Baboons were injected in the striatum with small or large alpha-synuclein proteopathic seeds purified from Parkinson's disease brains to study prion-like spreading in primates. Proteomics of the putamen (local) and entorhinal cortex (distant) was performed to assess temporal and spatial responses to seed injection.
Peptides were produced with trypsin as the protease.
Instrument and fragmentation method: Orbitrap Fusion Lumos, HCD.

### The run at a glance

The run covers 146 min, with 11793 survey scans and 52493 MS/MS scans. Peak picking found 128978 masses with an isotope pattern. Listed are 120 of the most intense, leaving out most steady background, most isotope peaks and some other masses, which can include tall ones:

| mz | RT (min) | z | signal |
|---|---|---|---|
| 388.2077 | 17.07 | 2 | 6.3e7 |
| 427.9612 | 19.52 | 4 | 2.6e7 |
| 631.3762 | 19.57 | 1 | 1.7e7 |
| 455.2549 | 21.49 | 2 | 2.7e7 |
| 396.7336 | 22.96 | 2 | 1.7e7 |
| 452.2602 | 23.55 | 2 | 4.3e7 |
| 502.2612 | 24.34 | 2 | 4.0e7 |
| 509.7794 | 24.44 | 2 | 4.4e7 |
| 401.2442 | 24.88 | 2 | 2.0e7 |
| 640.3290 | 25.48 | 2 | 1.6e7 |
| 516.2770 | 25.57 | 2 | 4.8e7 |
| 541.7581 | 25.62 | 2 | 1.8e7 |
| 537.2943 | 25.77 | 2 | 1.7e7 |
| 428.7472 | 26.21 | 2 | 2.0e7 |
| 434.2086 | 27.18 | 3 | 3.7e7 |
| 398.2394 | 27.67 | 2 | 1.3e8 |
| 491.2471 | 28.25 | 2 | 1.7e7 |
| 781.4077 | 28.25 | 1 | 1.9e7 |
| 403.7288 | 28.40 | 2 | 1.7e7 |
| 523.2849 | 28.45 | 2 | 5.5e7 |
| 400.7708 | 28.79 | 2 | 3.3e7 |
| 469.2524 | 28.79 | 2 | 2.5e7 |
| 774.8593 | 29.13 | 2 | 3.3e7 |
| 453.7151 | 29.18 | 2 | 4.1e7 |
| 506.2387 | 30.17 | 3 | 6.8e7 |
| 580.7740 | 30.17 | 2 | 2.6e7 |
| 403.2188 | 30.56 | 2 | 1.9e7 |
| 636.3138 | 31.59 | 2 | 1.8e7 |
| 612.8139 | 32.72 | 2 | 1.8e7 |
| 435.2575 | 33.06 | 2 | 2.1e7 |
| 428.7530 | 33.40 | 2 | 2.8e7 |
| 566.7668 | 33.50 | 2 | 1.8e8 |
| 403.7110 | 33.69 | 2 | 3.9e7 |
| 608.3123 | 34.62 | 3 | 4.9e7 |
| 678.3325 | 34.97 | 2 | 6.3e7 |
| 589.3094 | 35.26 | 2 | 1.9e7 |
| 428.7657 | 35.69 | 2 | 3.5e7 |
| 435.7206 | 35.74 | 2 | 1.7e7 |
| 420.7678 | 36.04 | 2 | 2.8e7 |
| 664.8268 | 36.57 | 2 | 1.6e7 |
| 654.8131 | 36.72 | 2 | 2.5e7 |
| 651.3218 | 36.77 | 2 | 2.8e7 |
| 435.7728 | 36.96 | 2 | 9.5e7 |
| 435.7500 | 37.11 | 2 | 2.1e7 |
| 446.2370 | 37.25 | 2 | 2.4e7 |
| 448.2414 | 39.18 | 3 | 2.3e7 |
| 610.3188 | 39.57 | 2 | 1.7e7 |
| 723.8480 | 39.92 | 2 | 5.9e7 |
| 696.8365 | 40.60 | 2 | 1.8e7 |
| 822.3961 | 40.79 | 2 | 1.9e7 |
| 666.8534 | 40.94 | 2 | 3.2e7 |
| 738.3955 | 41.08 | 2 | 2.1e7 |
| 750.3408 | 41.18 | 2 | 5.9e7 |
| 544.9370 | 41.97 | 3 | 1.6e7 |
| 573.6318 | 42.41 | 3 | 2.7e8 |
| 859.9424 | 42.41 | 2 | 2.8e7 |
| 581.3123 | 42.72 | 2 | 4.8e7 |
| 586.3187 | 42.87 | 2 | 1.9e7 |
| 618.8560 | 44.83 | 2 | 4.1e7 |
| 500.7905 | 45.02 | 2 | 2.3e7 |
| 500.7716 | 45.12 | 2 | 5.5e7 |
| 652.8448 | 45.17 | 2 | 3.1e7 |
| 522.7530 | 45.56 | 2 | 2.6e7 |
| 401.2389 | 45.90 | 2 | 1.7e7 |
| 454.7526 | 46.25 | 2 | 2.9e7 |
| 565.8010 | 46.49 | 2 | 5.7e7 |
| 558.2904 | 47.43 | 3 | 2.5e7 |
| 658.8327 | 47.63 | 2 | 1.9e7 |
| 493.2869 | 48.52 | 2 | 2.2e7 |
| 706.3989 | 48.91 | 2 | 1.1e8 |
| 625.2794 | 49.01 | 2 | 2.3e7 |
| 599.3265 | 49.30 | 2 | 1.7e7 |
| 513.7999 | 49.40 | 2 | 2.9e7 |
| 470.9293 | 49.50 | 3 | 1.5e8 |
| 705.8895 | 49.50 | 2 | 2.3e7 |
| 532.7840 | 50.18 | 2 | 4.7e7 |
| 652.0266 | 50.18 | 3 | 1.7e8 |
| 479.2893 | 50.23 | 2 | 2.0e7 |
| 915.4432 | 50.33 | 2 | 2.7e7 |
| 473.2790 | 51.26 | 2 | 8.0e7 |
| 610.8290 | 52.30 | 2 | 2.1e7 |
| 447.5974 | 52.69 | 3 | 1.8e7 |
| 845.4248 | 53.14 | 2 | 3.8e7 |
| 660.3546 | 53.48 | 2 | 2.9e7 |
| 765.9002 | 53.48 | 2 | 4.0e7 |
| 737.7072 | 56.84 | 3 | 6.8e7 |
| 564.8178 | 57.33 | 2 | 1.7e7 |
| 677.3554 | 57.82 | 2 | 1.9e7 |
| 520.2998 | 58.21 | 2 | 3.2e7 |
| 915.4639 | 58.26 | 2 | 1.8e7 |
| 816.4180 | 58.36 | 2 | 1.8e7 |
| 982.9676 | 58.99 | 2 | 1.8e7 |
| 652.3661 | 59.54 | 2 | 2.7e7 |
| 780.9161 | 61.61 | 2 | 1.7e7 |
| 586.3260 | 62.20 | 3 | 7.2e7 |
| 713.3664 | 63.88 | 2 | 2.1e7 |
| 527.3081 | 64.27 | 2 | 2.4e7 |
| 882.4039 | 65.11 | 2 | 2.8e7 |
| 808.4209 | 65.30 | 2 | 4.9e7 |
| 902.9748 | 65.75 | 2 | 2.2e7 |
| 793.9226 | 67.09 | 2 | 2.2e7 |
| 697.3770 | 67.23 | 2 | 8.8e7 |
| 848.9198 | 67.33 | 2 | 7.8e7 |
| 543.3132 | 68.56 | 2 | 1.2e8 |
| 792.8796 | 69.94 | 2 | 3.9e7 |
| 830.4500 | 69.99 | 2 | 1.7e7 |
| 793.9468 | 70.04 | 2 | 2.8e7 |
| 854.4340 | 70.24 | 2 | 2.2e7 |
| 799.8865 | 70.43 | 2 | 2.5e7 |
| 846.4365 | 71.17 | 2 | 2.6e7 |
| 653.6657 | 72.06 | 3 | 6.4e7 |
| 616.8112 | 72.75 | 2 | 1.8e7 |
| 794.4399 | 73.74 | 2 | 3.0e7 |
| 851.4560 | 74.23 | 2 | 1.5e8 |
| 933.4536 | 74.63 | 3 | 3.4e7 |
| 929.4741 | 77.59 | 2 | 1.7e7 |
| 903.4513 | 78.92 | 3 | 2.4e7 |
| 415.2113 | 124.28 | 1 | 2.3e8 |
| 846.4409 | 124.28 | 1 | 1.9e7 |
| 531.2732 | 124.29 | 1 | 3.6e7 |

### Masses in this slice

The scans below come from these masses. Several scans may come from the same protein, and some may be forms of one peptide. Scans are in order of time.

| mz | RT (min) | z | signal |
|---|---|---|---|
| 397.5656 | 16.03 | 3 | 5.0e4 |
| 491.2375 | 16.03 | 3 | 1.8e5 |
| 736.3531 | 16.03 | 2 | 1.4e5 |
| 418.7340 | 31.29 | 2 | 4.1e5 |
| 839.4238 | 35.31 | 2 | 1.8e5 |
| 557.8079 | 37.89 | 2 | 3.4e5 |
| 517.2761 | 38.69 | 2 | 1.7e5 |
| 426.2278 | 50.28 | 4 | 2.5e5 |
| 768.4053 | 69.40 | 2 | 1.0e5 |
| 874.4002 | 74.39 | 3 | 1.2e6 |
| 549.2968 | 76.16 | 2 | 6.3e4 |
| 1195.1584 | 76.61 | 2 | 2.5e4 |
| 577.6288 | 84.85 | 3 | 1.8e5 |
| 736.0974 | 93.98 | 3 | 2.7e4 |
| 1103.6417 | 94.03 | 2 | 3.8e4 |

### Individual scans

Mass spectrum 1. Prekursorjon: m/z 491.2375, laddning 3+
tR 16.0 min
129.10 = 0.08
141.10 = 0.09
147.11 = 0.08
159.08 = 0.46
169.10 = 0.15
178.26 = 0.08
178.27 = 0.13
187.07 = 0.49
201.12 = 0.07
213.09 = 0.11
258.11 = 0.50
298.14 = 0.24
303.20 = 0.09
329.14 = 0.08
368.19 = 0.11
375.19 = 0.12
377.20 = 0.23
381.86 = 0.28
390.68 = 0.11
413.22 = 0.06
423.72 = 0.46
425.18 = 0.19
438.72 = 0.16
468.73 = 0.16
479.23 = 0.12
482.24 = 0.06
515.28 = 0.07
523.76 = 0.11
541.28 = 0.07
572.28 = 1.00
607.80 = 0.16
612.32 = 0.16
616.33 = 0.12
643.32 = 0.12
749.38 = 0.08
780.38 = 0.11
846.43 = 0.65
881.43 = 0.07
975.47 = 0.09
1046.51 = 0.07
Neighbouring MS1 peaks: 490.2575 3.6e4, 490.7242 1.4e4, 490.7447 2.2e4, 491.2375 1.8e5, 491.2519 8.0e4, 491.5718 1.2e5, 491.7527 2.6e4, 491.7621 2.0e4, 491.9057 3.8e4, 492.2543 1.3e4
Best match: DAAAPAEPHAQHTR
Assignment confidence: 0.99
Fragment assignments:
  141.10 internal AP-CO
  159.08 a2+
  169.10 internal AP
  187.07 b2+
  258.11 b3+
  298.14 internal PAE
  329.14 b4+
  375.19 y6++
  413.22 y3+
  423.72 y7++
  523.76 y9++
  541.28 y4+
  572.28 y10++
  607.80 y11++
  612.32 y5+
  643.32 y12++
  749.38 y6+
  846.43 y7+
  975.47 y8+
  1046.51 y9+

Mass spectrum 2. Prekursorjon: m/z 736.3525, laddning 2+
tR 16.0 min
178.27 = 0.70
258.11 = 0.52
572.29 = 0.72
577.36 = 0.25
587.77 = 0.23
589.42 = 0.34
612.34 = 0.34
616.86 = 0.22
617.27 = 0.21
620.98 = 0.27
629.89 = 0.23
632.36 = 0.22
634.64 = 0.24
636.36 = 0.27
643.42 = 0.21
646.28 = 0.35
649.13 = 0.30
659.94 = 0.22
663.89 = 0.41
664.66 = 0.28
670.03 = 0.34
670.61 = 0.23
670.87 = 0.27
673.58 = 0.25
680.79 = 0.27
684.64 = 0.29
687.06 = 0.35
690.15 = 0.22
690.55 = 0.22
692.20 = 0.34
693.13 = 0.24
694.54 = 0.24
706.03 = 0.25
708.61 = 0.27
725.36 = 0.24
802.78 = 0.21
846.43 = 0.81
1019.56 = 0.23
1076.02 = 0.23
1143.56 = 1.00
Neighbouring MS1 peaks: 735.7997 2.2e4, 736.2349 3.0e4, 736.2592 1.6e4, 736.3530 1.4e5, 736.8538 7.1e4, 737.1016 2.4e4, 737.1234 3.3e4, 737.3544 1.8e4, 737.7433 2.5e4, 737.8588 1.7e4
Same neutral mass as scan 1, at another charge and at about the same time. The peaks in common include scan 1's b3+, y7+ and y10++.
Best match: DAAAPAEPHAQHTR
Assignment confidence: 0.60
Fragment assignments:
  258.11 b3+
  572.29 y10++
  846.43 y7+
  1143.56 y10+

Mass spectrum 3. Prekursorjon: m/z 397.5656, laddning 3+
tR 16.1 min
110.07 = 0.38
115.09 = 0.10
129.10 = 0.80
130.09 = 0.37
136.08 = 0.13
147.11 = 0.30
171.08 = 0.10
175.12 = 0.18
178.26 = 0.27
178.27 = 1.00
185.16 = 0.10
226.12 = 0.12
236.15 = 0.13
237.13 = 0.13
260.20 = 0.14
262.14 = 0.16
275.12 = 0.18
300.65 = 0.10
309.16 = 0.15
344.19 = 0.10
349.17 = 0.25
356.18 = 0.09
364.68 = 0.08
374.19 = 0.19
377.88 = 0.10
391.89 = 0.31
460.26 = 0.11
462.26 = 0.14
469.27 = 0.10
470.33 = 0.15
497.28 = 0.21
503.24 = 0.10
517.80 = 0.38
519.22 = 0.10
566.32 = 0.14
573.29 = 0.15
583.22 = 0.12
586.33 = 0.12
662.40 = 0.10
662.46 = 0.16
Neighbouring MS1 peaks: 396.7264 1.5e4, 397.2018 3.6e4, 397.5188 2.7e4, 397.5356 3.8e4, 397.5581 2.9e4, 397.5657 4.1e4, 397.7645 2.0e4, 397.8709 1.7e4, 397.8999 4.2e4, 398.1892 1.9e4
Best match: RPLGGGRPQPR
Assignment confidence: 0.99
Fragment assignments:
  175.12 y1+
  237.13 b2-NH3+
  391.89 precursor-NH3+++
  460.26 b9++
  469.27 y9++
  497.28 y4+
  517.80 y10++

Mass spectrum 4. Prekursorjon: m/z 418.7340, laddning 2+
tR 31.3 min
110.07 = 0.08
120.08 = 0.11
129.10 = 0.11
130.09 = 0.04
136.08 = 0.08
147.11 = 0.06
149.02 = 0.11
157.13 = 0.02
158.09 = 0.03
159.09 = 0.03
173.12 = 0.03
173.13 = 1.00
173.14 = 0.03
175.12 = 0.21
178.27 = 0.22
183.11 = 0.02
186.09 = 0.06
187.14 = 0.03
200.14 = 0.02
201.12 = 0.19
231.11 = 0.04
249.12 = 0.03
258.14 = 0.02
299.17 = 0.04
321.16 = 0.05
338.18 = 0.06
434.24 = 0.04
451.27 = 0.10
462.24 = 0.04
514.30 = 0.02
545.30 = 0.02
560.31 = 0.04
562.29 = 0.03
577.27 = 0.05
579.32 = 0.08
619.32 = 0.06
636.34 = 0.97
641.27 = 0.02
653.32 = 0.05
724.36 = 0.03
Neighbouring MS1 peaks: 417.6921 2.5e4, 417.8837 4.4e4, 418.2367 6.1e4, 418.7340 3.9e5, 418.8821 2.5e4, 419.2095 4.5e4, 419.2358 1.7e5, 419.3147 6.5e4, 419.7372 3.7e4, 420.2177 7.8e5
Best match: SLGQIYR
Assignment confidence: 0.98
Fragment assignments:
  136.08 immonium Y
  158.09 y1-NH3+
  173.13 a2+
  175.12 y1+
  183.11 b2-H2O+
  186.09 internal GQ
  201.12 b2+
  258.14 b3+
  299.17 internal LGQ
  321.16 y2-NH3+
  338.18 y2+
  434.24 y3-NH3+
  451.27 y3+
  562.29 y4-NH3+
  579.32 y4+
  619.32 y5-NH3+
  636.34 y5+

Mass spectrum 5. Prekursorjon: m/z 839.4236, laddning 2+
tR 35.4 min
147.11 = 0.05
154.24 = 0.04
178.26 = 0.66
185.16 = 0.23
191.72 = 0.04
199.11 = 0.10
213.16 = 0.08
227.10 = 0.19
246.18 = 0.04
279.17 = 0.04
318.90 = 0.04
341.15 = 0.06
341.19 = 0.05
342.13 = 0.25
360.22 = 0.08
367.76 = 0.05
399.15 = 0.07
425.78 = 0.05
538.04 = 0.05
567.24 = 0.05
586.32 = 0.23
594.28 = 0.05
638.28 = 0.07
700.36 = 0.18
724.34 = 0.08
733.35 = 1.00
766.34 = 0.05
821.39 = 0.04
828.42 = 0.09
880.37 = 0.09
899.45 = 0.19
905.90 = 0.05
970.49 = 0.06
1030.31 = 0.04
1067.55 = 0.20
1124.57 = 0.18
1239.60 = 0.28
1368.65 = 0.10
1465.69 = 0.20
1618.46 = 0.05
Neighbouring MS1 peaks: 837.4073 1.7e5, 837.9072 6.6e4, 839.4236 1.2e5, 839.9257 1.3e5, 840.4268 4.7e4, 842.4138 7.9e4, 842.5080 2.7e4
Best match: VIPEDGPAAQNPENVK
Assignment confidence: 0.99
Fragment assignments:
  147.11 y1+
  185.16 a2+
  199.11 internal PE-CO
  213.16 b2+
  227.10 internal PE
  246.18 y2+
  341.15 internal NPE
  342.13 internal PED
  360.22 y3+
  399.15 internal PEDG
  567.24 internal PEDGPA
  586.32 y5+
  700.36 y6+
  724.34 y14-H2O++
  733.35 y14++
  828.42 y7+
  899.45 y8+
  970.49 y9+
  1067.55 y10+
  1124.57 y11+
  1239.60 y12+
  1368.65 y13+
  1465.69 y14+

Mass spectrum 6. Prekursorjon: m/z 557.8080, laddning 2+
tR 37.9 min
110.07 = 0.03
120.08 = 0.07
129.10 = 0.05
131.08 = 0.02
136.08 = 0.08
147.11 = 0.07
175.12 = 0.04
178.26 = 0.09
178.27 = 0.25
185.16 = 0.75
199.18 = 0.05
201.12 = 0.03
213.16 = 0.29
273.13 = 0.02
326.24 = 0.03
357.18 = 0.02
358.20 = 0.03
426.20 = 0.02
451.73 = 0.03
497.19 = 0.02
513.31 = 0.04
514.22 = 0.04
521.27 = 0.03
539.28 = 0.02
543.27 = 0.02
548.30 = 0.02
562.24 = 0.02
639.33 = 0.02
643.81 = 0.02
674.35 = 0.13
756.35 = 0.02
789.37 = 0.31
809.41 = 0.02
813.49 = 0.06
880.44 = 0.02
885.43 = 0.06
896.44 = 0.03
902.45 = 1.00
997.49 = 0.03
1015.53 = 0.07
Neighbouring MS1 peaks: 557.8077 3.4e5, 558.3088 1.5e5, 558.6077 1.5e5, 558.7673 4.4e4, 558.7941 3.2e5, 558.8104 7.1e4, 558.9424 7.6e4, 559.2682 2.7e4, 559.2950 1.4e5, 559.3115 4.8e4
Best match: VILDGNNLEK
Assignment confidence: 0.99
Fragment assignments:
  129.10 y1-H2O+
  147.11 y1+
  185.16 a2+
  213.16 b2+
  326.24 b3+
  357.18 internal NLE
  451.73 y8++
  674.35 y6+
  789.37 y7+
  885.43 y8-NH3+
  902.45 y8+
  1015.53 y9+

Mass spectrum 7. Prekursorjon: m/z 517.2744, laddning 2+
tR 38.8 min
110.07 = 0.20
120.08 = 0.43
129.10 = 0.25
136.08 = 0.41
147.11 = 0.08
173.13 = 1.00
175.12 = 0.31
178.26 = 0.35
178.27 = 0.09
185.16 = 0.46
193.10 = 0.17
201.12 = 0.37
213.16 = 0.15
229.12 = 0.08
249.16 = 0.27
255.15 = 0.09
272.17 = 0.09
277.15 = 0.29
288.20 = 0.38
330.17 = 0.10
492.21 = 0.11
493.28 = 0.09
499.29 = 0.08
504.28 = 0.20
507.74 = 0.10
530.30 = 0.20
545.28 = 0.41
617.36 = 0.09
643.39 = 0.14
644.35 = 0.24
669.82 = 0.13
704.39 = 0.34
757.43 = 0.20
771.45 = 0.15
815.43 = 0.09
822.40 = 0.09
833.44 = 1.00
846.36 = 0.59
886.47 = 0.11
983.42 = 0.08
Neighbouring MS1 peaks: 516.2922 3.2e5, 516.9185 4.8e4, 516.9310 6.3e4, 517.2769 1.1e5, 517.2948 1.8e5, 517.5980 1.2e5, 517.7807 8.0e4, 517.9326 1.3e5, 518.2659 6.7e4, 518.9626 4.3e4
Best match: FDQLNIQR
Assignment confidence: 0.90
Fragment assignments:
  120.08 immonium F
  175.12 y1+
  530.30 y4+
  643.39 y5+
  771.45 y6+
  886.47 y7+

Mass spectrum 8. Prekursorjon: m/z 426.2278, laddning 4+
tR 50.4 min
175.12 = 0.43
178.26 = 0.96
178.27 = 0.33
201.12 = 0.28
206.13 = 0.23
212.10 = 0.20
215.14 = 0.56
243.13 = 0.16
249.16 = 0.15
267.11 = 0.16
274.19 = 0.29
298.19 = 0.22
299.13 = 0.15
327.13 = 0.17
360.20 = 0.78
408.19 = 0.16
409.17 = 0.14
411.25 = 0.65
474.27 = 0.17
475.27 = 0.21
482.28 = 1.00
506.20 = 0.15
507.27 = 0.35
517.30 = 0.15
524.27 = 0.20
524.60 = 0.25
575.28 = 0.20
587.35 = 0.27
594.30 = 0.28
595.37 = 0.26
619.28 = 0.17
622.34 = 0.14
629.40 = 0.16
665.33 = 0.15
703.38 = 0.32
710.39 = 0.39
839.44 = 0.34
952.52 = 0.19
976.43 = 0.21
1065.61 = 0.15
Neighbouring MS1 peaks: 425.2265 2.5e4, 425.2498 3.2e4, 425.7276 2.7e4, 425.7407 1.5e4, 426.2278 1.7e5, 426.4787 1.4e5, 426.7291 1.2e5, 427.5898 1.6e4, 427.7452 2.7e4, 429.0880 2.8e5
Best match: unknown

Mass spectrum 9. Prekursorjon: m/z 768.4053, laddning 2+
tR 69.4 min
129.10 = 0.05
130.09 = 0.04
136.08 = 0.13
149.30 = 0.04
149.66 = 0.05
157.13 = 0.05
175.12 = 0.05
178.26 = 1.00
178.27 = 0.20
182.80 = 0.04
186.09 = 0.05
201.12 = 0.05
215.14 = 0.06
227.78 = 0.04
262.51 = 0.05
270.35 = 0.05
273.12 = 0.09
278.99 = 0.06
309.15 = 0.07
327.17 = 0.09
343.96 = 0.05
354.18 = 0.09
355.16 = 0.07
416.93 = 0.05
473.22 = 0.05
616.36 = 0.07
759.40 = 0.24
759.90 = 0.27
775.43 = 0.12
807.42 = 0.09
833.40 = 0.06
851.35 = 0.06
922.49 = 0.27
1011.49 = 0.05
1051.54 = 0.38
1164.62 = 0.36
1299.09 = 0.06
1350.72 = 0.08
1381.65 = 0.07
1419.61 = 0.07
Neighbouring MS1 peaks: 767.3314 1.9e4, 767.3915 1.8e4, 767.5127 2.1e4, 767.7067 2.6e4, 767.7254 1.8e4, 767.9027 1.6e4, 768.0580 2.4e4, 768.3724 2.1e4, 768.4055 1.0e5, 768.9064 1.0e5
Best match: QGSVIEFSTILEGR
Assignment confidence: 0.99
Fragment assignments:
  175.12 y1+
  186.09 b2+
  215.14 internal TI
  273.12 b3+
  354.18 b4-H2O+
  355.16 b4-NH3+
  759.40 precursor-H2O++
  759.90 precursor-H2O++ isotope
  775.43 y7+
  922.49 y8+
  1051.54 y9+
  1164.62 y10+
  1350.72 y12+

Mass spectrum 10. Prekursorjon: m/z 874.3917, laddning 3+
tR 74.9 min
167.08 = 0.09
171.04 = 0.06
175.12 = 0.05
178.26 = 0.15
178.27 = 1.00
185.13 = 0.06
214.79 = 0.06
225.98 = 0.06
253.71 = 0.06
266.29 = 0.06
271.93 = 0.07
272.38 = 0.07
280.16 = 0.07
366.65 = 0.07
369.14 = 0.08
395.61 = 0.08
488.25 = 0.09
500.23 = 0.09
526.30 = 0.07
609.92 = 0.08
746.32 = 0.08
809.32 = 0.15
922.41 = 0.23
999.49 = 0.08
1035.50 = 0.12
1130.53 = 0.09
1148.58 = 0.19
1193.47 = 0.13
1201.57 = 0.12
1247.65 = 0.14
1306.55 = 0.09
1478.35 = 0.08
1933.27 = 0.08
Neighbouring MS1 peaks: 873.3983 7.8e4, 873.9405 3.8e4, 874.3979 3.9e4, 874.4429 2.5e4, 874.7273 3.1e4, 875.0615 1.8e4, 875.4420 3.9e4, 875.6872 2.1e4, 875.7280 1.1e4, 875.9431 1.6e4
Best match: KPDYDDWESGLNAMEC(cam)ALHLEK
Assignment confidence: 0.90
Fragment assignments:
  526.30 y4+
  746.32 b13++
  999.49 y8+
  1130.53 y9+
  1193.47 b10+
  1201.57 y10+
  1306.55 b11+

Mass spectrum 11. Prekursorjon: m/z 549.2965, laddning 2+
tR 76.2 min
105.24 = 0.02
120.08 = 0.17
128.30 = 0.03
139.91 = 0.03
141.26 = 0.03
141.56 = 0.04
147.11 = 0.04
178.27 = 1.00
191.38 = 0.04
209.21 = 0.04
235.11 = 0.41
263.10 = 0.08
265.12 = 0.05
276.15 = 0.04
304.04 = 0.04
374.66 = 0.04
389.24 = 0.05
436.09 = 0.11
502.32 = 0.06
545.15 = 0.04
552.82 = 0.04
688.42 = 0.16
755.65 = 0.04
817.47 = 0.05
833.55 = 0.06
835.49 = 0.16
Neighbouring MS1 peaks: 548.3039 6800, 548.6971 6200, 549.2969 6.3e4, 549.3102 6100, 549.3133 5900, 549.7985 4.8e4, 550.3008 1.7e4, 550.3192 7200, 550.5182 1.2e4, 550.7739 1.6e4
Best match: DFFSVIIEK
Assignment confidence: 0.99
Fragment assignments:
  120.08 immonium F
  147.11 y1+
  235.11 a2+
  263.10 b2+
  276.15 y2+
  389.24 y3+
  502.32 y4+
  688.42 y6+
  817.47 y7-H2O+
  835.49 y7+

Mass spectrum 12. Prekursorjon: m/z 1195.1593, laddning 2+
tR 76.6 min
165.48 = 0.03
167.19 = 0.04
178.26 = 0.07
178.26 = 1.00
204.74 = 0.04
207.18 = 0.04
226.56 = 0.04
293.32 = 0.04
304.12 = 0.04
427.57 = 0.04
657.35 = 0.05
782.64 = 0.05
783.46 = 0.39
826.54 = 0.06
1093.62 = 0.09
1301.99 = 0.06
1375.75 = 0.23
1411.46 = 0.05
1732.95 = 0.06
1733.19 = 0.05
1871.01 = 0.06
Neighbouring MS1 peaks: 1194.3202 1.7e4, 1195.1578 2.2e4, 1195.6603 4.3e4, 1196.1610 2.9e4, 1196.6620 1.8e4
Best match: AVASLNTPFIPANPNVPPLESIK
Assignment confidence: 0.60
Fragment assignments:
  657.35 b7+
  783.46 y7+
  1093.62 y10+
  1375.75 y13+
  1732.95 y16+

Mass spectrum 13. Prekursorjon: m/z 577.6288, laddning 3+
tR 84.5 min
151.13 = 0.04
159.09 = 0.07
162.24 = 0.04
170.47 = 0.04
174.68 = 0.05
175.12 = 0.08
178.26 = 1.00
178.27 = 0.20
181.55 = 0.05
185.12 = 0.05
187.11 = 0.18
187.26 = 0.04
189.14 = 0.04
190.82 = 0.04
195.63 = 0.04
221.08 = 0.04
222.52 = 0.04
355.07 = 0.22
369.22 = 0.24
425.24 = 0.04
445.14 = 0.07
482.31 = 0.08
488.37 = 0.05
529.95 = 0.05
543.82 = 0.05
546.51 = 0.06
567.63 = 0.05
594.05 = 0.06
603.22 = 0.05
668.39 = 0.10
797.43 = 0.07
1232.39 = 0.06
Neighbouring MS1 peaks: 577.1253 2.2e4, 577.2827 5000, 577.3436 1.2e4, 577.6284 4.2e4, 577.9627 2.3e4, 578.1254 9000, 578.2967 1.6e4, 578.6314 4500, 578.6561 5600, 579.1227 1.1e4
Best match: DVSDTVAFVEWIPPR
Assignment confidence: 0.90
Fragment assignments:
  159.09 immonium W
  175.12 y1+
  185.12 y3++
  187.11 a2+
  369.22 y3+
  482.31 y4+
  668.39 y5+
  797.43 y6+

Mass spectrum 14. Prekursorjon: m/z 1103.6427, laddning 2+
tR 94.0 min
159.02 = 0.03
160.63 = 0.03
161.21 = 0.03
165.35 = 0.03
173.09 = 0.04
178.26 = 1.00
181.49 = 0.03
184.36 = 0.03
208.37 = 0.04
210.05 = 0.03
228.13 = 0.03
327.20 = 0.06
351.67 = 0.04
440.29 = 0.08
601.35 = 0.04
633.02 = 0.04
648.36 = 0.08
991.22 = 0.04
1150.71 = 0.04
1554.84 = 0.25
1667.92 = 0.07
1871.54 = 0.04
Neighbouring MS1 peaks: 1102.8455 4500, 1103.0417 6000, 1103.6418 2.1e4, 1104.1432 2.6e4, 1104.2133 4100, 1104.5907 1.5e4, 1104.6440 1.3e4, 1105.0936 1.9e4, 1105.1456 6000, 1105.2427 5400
Best match: VLNLVLPNLSLGPIDSSVLSR
Assignment confidence: 0.90
Fragment assignments:
  327.20 b3+
  440.29 b4+
  648.36 y6+
  1554.84 y15+
  1667.92 y16+

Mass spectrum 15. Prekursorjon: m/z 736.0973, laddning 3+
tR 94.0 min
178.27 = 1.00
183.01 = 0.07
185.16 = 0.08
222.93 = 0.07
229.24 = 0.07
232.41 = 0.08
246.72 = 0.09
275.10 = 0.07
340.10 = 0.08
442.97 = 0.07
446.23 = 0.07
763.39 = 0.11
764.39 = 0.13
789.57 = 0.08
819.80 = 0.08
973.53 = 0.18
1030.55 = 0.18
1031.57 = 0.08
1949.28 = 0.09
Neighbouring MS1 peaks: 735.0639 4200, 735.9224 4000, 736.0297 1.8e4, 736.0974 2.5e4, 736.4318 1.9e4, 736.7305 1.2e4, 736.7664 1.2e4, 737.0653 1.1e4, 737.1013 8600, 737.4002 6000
Best match: VLNLVLPNLSLGPIDSSVLSR
Assignment confidence: 0.60
Fragment assignments:
  185.16 a2+
  763.39 y7+
  973.53 y9+
  1030.55 y10+

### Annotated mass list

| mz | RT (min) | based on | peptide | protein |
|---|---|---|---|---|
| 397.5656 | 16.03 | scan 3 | RPLGGGRPQPR | NPDC1 |
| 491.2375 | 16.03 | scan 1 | DAAAPAEPHAQHTR | WFS1 |
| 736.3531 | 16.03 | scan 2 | DAAAPAEPHAQHTR (uncertain) | WFS1, if the peptide is right |
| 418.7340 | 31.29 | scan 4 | SLGQIYR | SLC17A6 |
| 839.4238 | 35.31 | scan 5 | VIPEDGPAAQNPENVK | OGDH |
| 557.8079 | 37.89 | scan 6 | VILDGNNLEK | PTGR2 |
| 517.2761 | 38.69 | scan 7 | FDQLNIQR | OCRL |
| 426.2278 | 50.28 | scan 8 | unassigned | - |
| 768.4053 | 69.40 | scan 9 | QGSVIEFSTILEGR | WFS1 |
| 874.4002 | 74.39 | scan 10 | KPDYDDWESGLNAMEC(cam)ALHLEK | FTH1 |
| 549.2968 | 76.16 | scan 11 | DFFSVIIEK | GSTK1 |
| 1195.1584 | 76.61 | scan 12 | AVASLNTPFIPANPNVPPLESIK (uncertain) | EPHX2, if the peptide is right |
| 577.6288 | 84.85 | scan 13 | DVSDTVAFVEWIPPR | TNR |
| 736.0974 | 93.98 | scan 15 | VLNLVLPNLSLGPIDSSVLSR (uncertain) | MGLL, if the peptide is right |
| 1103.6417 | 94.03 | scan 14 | VLNLVLPNLSLGPIDSSVLSR | MGLL |

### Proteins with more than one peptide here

- Scans 1 and 9: 2 peptides of Wolframin (WFS1, A0A8I5NSY6, Papio anubis). These scans cover residues 56-69 and 817-830 of its 888 residues. Scan 2 may belong here too.